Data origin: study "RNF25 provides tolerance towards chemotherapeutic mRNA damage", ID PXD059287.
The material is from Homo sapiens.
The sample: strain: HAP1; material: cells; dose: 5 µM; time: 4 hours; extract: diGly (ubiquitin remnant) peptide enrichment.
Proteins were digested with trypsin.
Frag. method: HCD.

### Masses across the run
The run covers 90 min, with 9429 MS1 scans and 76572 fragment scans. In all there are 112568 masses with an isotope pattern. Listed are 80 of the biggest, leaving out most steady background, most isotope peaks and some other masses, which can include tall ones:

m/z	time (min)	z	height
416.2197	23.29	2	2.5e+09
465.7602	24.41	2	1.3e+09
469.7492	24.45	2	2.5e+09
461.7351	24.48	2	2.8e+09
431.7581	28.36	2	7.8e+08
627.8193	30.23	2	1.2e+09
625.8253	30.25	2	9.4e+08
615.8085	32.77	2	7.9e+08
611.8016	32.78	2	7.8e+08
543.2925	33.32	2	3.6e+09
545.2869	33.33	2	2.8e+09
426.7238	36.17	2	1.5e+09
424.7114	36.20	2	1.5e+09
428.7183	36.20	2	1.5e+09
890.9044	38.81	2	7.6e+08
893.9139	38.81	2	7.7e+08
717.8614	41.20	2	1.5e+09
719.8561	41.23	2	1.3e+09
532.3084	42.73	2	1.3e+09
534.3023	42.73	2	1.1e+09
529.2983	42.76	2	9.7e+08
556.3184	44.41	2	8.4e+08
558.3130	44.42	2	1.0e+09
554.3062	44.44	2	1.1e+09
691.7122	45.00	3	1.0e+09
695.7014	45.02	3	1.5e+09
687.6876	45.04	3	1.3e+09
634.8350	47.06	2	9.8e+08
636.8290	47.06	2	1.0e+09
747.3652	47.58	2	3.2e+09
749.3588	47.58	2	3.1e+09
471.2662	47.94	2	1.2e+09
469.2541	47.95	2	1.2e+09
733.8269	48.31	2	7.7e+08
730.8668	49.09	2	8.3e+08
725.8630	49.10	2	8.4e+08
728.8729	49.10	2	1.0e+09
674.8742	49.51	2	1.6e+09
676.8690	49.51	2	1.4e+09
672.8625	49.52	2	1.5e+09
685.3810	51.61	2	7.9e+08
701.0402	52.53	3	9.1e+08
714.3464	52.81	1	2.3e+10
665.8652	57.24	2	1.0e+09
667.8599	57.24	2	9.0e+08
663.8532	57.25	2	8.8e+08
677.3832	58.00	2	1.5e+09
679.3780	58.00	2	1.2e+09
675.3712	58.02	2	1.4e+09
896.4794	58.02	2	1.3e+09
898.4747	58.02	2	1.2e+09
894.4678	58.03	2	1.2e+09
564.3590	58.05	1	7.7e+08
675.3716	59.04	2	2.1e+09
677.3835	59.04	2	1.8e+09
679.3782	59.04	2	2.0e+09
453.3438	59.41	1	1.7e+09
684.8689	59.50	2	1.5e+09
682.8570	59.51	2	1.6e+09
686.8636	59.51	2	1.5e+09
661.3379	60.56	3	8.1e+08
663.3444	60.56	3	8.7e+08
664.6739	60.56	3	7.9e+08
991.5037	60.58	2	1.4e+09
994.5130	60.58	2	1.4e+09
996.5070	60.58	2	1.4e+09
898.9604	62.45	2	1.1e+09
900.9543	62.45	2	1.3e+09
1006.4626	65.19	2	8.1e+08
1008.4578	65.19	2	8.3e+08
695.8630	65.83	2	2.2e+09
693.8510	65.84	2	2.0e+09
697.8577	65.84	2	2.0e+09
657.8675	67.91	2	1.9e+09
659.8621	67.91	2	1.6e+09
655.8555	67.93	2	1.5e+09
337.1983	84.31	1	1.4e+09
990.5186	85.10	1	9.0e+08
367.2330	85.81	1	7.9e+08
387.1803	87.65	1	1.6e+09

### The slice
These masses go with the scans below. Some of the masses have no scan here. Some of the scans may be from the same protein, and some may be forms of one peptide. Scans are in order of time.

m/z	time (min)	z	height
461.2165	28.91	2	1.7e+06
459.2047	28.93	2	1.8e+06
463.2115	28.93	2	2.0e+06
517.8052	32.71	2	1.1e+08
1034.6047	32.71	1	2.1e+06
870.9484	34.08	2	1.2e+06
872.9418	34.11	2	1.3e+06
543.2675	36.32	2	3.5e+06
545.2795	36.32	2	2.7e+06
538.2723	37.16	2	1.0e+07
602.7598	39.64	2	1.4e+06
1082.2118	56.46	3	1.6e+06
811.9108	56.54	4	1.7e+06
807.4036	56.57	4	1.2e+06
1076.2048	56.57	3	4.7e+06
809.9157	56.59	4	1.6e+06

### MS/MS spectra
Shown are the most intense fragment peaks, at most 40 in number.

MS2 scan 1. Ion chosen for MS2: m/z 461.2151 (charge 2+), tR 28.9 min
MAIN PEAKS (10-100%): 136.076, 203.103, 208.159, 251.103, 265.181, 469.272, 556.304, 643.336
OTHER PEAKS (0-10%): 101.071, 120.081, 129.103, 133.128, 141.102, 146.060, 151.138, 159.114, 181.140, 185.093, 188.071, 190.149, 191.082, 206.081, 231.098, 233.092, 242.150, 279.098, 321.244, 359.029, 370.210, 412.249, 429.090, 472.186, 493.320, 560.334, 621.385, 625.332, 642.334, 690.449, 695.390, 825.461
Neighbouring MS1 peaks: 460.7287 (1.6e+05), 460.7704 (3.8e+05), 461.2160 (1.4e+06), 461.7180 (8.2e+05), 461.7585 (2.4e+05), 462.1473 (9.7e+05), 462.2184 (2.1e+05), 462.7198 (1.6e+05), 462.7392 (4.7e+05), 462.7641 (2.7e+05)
Suggested sequence: DYSSGFGGK[Label:2H(4)] (very strong)
Assignments:
120.081: immonium F
133.128: y1-H2O
136.076: immonium Y
151.138: y1
190.149: y2-H2O
208.159: y2
251.103: a2
265.181: y3
279.098: b2
412.249: y4
469.272: y5
556.304: y6
643.336: y7

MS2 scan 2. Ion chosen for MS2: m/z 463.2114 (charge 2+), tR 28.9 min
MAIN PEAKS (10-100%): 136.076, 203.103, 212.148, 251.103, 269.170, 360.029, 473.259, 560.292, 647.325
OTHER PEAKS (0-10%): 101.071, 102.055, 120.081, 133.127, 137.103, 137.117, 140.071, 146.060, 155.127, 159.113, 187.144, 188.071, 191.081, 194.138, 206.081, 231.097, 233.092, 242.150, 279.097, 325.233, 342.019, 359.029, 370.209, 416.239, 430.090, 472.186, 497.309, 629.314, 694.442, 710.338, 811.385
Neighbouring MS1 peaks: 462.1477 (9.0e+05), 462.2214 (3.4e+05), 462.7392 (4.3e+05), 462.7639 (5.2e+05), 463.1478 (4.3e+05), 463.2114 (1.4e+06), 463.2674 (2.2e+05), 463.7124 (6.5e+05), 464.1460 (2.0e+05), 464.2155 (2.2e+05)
Relative to scan 1, the neutral mass is about 3.99 Da heavier. Shared peaks include scan 1's b2. Moved by the same mass: that scan's y1 to 155.127, y2 to 212.148, y3 to 269.170, y4 to 416.239, y5 to 473.259.
Suggested sequence: DYSSGFGGK[Label:13C(6)15N(2)] (very strong)
Assignments:
120.081: immonium F
136.076: immonium Y
137.117: y1-H2O
155.127: y1
194.138: y2-H2O
212.148: y2
251.103: a2
269.170: y3
279.097: b2
416.239: y4
473.259: y5
560.292: y6
629.314: y7-H2O
647.325: y7

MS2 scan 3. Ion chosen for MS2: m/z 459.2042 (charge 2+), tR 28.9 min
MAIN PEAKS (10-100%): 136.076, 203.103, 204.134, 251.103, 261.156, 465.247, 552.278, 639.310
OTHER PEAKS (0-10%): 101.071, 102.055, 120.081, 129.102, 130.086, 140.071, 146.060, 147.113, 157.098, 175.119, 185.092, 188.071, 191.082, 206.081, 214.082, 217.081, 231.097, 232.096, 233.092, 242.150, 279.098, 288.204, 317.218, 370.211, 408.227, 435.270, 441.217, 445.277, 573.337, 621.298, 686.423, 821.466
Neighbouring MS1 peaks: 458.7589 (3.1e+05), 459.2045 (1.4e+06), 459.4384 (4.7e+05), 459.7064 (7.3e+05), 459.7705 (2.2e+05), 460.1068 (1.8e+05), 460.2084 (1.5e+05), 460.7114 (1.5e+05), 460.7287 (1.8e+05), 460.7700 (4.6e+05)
Against scan 1, the neutral mass is about 4.02 Da lighter. Recurring here: that scan's b2. Moved by the same mass: scan 1's y1 to 147.113, y2 to 204.134, y3 to 261.156, y4 to 408.227, y5 to 465.247.
Suggested sequence: DYSSGFGGK (very strong)
Assignments:
120.081: immonium F
129.102: y1-H2O
130.086: y1-NH3
136.076: immonium Y
147.113: y1
204.134: y2
251.103: a2
261.156: y3
279.098: b2
408.227: y4
465.247: y5
552.278: y6
621.298: y7-H2O
639.310: y7
Likely co-fragmented peptide: TELQQIGK (2+, m/z 458.76): b2 231.097, y3 317.218, y4 445.277, y5 573.337, y6 686.423

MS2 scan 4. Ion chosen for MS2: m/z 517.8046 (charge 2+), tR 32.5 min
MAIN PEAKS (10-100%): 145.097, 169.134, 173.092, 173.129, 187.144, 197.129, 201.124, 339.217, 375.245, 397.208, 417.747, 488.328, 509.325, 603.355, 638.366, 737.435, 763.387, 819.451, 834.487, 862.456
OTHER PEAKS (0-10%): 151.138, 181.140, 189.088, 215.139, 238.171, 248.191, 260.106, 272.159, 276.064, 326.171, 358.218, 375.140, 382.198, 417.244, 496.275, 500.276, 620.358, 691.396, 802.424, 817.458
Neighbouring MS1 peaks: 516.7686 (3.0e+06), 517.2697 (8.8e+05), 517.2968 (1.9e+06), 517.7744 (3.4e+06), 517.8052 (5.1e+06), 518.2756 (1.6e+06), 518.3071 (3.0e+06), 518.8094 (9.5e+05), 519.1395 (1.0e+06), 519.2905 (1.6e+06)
Suggested sequence: TVPVEAVTSK[Label:2H(4)] (very strong)
Assignments:
151.138: y1
169.134: internal VP-CO
173.129: a2
189.088: internal TS
197.129: internal VP
201.124: b2
238.171: y2
272.159: internal AVT
326.171: internal PVE
339.217: y3
397.208: internal PVEA
417.747: y8++
496.275: internal PVEAV
509.325: y5
620.358: y6-H2O
638.366: y6
737.435: y7
817.458: y8-NH3
834.487: y8

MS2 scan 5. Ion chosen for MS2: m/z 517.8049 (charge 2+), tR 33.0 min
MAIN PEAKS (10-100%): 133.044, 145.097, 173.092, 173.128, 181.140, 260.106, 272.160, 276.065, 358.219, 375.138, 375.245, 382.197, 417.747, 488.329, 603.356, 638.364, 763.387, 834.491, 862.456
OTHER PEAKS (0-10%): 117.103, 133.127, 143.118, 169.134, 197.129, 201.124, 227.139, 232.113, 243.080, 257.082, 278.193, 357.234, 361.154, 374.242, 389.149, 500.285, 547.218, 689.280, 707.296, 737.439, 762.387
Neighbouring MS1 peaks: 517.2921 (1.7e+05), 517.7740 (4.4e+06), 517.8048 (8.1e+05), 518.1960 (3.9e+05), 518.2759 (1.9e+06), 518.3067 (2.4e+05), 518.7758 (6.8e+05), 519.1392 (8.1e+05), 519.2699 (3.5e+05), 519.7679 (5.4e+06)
Same precursor as scan 4 and at about the same time. Recurring here: that scan's b2, y6, y7, y8 and y8++.
Suggested sequence: TVPVEAVTSK[Label:2H(4)] (weak)
Assignments:
133.127: y1-H2O
173.128: a2
201.124: b2
417.747: y8++
638.364: y6
737.439: y7
834.491: y8

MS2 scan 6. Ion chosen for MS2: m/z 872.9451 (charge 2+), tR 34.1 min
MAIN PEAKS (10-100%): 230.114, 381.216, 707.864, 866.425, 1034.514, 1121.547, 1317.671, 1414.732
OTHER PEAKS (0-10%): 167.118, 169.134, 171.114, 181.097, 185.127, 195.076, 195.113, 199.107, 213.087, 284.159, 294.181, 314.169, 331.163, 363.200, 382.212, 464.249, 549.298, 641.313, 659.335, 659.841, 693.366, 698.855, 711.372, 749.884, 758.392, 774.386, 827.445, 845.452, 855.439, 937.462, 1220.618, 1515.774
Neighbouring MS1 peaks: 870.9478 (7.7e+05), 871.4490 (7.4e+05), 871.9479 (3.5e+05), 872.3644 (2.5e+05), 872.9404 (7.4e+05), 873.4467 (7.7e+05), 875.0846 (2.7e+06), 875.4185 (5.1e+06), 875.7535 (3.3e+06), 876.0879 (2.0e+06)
Suggested sequence: TQTPPVSPAPQPTEER[Label:13C(6)15N(4)] (very strong)
Assignments:
167.118: y1-H2O
171.114: internal TP-CO
181.097: internal TP-H2O
185.127: y1
195.113: internal PP
199.107: internal TP
213.087: b2-NH3
230.114: b2
284.159: internal PVS
294.181: internal PPV
314.169: y2
331.163: b3
381.216: internal PPVS
641.313: y5
659.335: y12++
659.841: y12++ iso1
693.366: b7-H2O
698.855: y13-H2O++
707.864: y13++
711.372: b7
749.884: y14-NH3++
758.392: y14++
866.425: y7
937.462: y8
1034.514: y9
1121.547: y10
1220.618: y11
1317.671: y12
1414.732: y13
1515.774: y14

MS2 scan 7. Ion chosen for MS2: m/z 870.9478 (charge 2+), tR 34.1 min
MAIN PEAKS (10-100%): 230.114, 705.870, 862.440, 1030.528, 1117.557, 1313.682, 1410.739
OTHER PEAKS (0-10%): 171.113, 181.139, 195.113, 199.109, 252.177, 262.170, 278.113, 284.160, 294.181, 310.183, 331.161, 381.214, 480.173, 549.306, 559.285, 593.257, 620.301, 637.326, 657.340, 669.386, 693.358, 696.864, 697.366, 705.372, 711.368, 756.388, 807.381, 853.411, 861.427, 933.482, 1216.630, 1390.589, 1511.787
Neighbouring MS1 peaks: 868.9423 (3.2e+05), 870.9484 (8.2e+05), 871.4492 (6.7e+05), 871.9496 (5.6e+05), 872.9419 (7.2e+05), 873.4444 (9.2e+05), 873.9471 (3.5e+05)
Against scan 6, the neutral mass is about 3.99 Da lighter. Recurring here: scan 6's b2, b3 and b7. Moved by the same mass: that scan's y2 to 310.183, y5 to 637.326, y7 to 862.440, y8 to 933.482, y9 to 1030.528.
Suggested sequence: TQTPPVSPAPQPTEER[Label:13C(6)] (very strong)
Assignments:
171.113: internal TP-CO
181.139: y1
195.113: internal PP
199.109: internal TP
230.114: b2
284.160: internal PVS
294.181: internal PPV
310.183: y2
331.161: b3
381.214: internal PPVS
549.306: internal PPVSPA
559.285: y10++
620.301: y5-NH3
637.326: y5
657.340: y12++
693.358: b7-H2O
696.864: y13-H2O++
697.366: y13-NH3++
705.870: y13++
711.368: b7
756.388: y14++
862.440: y7
933.482: y8
1030.528: y9
1117.557: y10
1216.630: y11
1313.682: y12
1410.739: y13
1511.787: y14

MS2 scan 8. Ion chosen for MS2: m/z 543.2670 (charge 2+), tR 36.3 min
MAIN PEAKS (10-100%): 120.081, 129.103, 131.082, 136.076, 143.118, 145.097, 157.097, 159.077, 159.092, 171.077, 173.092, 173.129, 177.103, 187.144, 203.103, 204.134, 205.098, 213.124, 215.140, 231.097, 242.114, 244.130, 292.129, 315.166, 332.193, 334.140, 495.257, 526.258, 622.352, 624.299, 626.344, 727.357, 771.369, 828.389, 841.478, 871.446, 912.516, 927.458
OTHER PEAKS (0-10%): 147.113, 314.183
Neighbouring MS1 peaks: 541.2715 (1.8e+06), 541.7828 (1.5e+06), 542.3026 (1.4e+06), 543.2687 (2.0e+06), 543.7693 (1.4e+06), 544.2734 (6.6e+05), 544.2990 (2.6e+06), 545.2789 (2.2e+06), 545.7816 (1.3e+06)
Suggested sequence: SAVGFEYQGK (very strong)
Assignments:
120.081: immonium F
129.103: y1-H2O
131.082: a2
136.076: immonium Y
147.113: y1
157.097: internal VG
159.077: b2
177.103: internal GF-CO
204.134: y2
205.098: internal GF
292.129: internal YQ
314.183: y3-H2O
315.166: b4
332.193: y3
334.140: internal GFE
495.257: y4
624.299: y5
771.369: y6
828.389: y7
927.458: y8

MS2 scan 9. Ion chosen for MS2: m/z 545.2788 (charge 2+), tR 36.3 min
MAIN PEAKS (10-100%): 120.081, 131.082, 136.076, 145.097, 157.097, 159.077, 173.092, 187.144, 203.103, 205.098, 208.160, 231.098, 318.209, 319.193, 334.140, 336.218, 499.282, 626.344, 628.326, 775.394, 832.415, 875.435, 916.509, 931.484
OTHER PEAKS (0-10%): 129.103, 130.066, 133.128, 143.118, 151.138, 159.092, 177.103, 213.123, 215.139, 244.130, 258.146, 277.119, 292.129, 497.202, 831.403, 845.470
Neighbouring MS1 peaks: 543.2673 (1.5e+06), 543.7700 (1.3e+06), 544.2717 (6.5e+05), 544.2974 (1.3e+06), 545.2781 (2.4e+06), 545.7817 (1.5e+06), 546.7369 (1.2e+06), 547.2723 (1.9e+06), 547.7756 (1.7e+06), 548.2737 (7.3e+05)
Compared with scan 8, the neutral mass is about 4.02 Da heavier. Shared peaks include that scan's b2. Moved by the same mass: scan 8's y1 to 151.138, y2 to 208.160, y3 to 336.218, y4 to 499.282, y5 to 628.326.
Suggested sequence: SAVGFEYQGK[Label:2H(4)] (very strong)
Assignments:
120.081: immonium F
129.103: internal VG-CO
131.082: a2
133.128: y1-H2O
136.076: immonium Y
151.138: y1
157.097: internal VG
159.077: b2
177.103: internal GF-CO
205.098: internal GF
208.160: y2
258.146: b3
277.119: internal FE
292.129: internal YQ
318.209: y3-H2O
319.193: y3-NH3
334.140: internal GFE
336.218: y3
497.202: internal GFEY
499.282: y4
628.326: y5
775.394: y6
832.415: y7
931.484: y8

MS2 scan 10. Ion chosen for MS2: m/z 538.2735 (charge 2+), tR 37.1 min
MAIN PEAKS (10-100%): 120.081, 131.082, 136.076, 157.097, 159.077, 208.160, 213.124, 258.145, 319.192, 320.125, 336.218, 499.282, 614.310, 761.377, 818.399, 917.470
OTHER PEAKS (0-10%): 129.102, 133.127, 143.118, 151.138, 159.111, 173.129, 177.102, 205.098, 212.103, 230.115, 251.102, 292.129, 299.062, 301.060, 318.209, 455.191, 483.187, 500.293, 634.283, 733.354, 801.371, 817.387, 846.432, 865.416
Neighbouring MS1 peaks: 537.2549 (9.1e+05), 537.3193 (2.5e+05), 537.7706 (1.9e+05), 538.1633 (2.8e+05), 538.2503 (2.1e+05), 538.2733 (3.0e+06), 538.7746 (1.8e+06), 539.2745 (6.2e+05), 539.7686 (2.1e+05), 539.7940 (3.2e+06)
Suggested sequence: SAVGFDYQGK[Label:2H(4)] (very strong)
Assignments:
120.081: immonium F
129.102: internal VG-CO
131.082: a2
133.127: y1-H2O
136.076: immonium Y
151.138: y1
157.097: internal VG
159.077: b2
177.102: internal GF-CO
205.098: internal GF
208.160: y2
258.145: b3
292.129: internal YQ
318.209: y3-H2O
319.192: y3-NH3
320.125: internal GFD
336.218: y3
483.187: internal GFDY
499.282: y4
614.310: y5
761.377: y6
801.371: y7-NH3
818.399: y7
917.470: y8

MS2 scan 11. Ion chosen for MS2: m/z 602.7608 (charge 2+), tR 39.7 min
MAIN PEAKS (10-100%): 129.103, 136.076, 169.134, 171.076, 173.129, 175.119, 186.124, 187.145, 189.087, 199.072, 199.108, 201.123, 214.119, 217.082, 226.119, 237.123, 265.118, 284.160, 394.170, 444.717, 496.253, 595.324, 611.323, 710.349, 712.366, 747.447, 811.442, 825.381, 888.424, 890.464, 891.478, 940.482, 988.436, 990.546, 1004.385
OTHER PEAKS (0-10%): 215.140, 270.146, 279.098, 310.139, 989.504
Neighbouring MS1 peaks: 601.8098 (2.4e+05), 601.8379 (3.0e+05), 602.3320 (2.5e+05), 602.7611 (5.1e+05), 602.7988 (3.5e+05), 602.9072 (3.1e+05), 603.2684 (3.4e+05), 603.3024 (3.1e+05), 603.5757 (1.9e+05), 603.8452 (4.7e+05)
Suggested sequence: ESYDDVSSFR (very strong)
Assignments:
136.076: immonium Y
175.119: y1
189.087: a2
199.072: b2-H2O
217.082: b2
496.253: y4
595.324: y5
710.349: y6
825.381: y7
988.436: y8

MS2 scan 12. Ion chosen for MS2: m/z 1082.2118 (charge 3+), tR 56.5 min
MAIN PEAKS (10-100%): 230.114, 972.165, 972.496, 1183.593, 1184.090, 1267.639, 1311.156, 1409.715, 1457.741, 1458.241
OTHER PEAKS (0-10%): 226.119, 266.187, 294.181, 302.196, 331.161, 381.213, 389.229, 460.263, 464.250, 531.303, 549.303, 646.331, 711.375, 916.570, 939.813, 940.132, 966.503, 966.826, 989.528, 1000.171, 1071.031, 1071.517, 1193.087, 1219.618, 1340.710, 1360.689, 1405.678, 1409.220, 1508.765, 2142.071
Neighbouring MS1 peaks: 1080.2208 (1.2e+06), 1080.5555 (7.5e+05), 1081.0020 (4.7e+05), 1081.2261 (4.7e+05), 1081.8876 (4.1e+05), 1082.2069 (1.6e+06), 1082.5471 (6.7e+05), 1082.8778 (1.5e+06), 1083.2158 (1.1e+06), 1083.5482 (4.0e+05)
Compared with scan 6, this peptide measures about 1499.74 Da heavier. Recurring here: that scan's b2, b3 and b7. Moved by the same mass, divided by the ion's charge: that scan's y12++ to 1409.220 (y26++ here), y13++ to 1457.741 (y27++ here).
Suggested sequence: TQTPPVSPAPQPTEER[Label:13C(6)15N(4)]LPSSPVYEDAASFK[Label:13C(6)15N(2)] (strong)
Assignments:
230.114: b2
294.181: internal PPV
302.196: y2
331.161: b3
381.213: internal PPVS
389.229: y3
460.263: y4
531.303: y5
549.303: internal PPVSPA
646.331: y6
711.375: b7
972.165: y27+++
972.496: y27+++ iso1
1071.031: y19++
1183.593: y21++
1184.090: y21++ iso1
1267.639: y23++
1311.156: y24++
1360.689: y25++
1405.678: y13
1409.220: y26++
1409.715: y26++ iso1
1457.741: y27++
1458.241: y27++ iso1

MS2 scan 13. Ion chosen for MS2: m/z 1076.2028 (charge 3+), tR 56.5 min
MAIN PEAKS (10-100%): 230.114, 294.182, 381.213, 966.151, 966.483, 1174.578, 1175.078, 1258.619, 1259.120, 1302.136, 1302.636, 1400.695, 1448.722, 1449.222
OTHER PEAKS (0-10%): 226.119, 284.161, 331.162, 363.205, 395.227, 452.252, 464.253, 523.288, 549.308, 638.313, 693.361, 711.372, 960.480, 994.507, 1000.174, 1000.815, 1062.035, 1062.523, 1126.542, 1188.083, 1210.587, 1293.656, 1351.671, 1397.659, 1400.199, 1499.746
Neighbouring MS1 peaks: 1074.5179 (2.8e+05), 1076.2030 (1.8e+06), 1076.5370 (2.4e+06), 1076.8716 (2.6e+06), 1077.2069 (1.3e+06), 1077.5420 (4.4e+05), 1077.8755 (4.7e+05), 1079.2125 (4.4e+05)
Compared with scan 12, this peptide measures about 18.03 Da lighter. Recurring here: scan 12's b2, b3 and b7. Shifted by that mass, divided by the ion's charge: scan 12's y21++ to 1174.578, y23++ to 1258.619, y24++ to 1302.136, y25++ to 1351.671, y26++ to 1400.199.
Suggested sequence: TQTPPVSPAPQPTEERLPSSPVYEDAASFK (very strong)
Assignments:
230.114: b2
284.161: internal PVS
294.182: y2
331.162: b3
363.205: y3-H2O
381.213: y3
395.227: internal TPPV
452.252: y4
523.288: y5
549.308: internal PPVSPA
638.313: y6
693.361: b7-H2O
711.372: b7
966.151: y27+++
966.483: y27+++ iso1
1126.542: y10
1174.578: y21++
1175.078: y21++ iso1
1258.619: y23++
1259.120: y23++ iso1
1302.136: y24++
1302.636: y24++ iso1
1351.671: y25++
1397.659: y13
1400.199: y26++
1400.695: y26++ iso1
1448.722: y27++
1449.222: y27++ iso1

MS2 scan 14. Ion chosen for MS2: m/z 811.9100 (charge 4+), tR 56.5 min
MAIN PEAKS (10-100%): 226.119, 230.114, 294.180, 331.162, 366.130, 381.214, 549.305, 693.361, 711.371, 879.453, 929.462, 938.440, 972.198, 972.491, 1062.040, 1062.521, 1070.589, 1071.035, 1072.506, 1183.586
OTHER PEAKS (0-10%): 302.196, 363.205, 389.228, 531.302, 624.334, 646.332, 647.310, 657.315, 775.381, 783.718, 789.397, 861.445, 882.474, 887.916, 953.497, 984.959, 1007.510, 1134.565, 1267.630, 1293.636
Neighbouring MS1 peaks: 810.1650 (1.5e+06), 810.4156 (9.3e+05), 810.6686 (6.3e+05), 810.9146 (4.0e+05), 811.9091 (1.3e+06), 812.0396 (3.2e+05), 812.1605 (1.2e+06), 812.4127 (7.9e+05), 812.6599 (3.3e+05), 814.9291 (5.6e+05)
The same neutral mass as scan 12, at another charge and at about the same time. The peaks in common include scan 12's b7, y2, y3, y5, y6, y19++, y21++ and y23++.
Suggested sequence: TQTPPVSPAPQPTEER[Label:13C(6)15N(4)]LPSSPVYEDAASFK[Label:13C(6)15N(2)] (strong)
Assignments:
226.119: internal PQ
230.114: b2
294.180: internal PPV
302.196: y2
331.162: b3
381.214: internal PPVS
389.228: y3
531.302: y5
549.305: internal PPVSPA
624.334: b6
646.332: y6
693.361: b7-H2O
711.371: b7
775.381: y7
789.397: y21+++
861.445: b9-H2O
879.453: b9
938.440: y8
1062.040: y19-H2O++
1062.521: y19-NH3++
1071.035: y19++
1134.565: y10
1183.586: y21++
1267.630: y23++

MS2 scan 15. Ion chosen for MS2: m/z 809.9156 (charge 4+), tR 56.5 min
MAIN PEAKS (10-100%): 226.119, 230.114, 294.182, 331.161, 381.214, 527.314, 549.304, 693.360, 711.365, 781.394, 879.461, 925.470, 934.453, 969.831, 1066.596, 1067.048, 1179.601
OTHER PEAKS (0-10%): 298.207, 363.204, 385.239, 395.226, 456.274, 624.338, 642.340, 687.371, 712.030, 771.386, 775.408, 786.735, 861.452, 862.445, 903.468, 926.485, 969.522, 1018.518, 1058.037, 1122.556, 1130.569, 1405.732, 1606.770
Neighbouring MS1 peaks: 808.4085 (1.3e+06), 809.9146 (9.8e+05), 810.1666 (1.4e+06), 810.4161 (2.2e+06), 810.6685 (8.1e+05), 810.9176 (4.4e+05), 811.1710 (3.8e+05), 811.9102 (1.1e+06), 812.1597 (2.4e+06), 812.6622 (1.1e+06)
Compared with scan 13, this peptide measures about 10.05 Da heavier. Shared peaks include scan 13's b2, b3 and b7. Shifted by that mass, divided by the ion's charge: scan 13's y21++ to 1179.601.
Suggested sequence: TQTPPVSPAPQPTEER[Label:13C(6)]LPSSPVYEDAASFK[Label:2H(4)] (very strong)
Assignments:
226.119: internal PQ
230.114: b2
294.182: internal PPV
298.207: y2
331.161: b3
381.214: internal PPVS
385.239: y3
456.274: y4
527.314: y5
549.304: internal PPVSPA
624.338: b6
642.340: y6
693.360: b7-H2O
711.365: b7
771.386: y7
786.735: y21+++
861.452: b9-H2O
879.461: b9
903.468: y16++
934.453: y8
1018.518: y18++
1058.037: y19-H2O++
1067.048: y19++
1122.556: y20-NH3++
1130.569: y10
1179.601: y21++

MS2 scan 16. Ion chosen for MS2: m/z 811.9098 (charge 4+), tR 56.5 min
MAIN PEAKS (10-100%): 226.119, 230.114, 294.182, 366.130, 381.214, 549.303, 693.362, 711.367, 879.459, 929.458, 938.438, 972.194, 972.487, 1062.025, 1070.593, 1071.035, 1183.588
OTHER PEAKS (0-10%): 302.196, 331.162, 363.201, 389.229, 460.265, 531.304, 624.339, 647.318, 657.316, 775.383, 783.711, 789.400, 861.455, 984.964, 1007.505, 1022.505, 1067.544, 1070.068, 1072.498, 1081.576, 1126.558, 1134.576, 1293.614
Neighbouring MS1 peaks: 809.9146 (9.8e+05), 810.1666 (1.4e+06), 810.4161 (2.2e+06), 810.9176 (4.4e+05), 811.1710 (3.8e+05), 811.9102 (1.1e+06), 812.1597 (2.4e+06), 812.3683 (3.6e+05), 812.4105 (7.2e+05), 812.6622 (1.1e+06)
Same precursor as scan 14 and at about the same time. Recurring here: that scan's y2, y3, y5, y7, y8, y19++, y21++ and y21+++.
Suggested sequence: TQTPPVSPAPQPTEER[Label:13C(6)15N(4)]LPSSPVYEDAASFK[Label:13C(6)15N(2)] (strong)
Assignments:
226.119: internal PQ
230.114: b2
294.182: internal PPV
302.196: y2
331.162: b3
381.214: internal PPVS
389.229: y3
460.265: y4
531.304: y5
549.303: internal PPVSPA
624.339: b6
693.362: b7-H2O
711.367: b7
775.383: y7
789.400: y21+++
861.455: b9-H2O
879.459: b9
938.438: y8
1022.505: y18++
1062.025: y19-H2O++
1071.035: y19++
1126.558: y20-NH3++
1183.588: y21++

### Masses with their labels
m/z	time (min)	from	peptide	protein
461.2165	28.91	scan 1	DYSSGFGGK[Label:2H(4)]	CTTN
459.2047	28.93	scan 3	DYSSGFGGK	CTTN
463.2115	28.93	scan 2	DYSSGFGGK[Label:13C(6)15N(2)]	CTTN
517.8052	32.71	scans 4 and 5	TVPVEAVTSK[Label:2H(4)]	CTTN
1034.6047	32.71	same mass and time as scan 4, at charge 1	TVPVEAVTSK[Label:2H(4)]	CTTN
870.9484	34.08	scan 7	TQTPPVSPAPQPTEER[Label:13C(6)]	CTTN
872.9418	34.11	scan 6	TQTPPVSPAPQPTEER[Label:13C(6)15N(4)]	CTTN
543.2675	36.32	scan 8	SAVGFEYQGK	CTTN
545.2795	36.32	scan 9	SAVGFEYQGK[Label:2H(4)]	CTTN
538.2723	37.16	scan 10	SAVGFDYQGK[Label:2H(4)]	CTTN
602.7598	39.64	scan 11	ESYDDVSSFR	EBNA1BP2
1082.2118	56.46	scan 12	TQTPPVSPAPQPTEER[Label:13C(6)15N(4)]LPSSPVYEDAASFK[Label:13C(6)15N(2)]	CTTN
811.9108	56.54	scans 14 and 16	TQTPPVSPAPQPTEER[Label:13C(6)15N(4)]LPSSPVYEDAASFK[Label:13C(6)15N(2)]	CTTN
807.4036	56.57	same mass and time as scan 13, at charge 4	TQTPPVSPAPQPTEERLPSSPVYEDAASFK	CTTN
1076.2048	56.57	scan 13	TQTPPVSPAPQPTEERLPSSPVYEDAASFK	CTTN
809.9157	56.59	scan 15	TQTPPVSPAPQPTEER[Label:13C(6)]LPSSPVYEDAASFK[Label:2H(4)]	CTTN

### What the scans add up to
- Scans 1, 2, 3, 4, 6, 7, 8, 9, 10, 12, 13, 14, 15 and 16: 6 peptides of Src substrate cortactin (CTTN, Q14247). These scans cover residues 135-144, 153-161, 172-181, 337-346 and 399-428 of its 550 residues. Scan 5 may belong here too.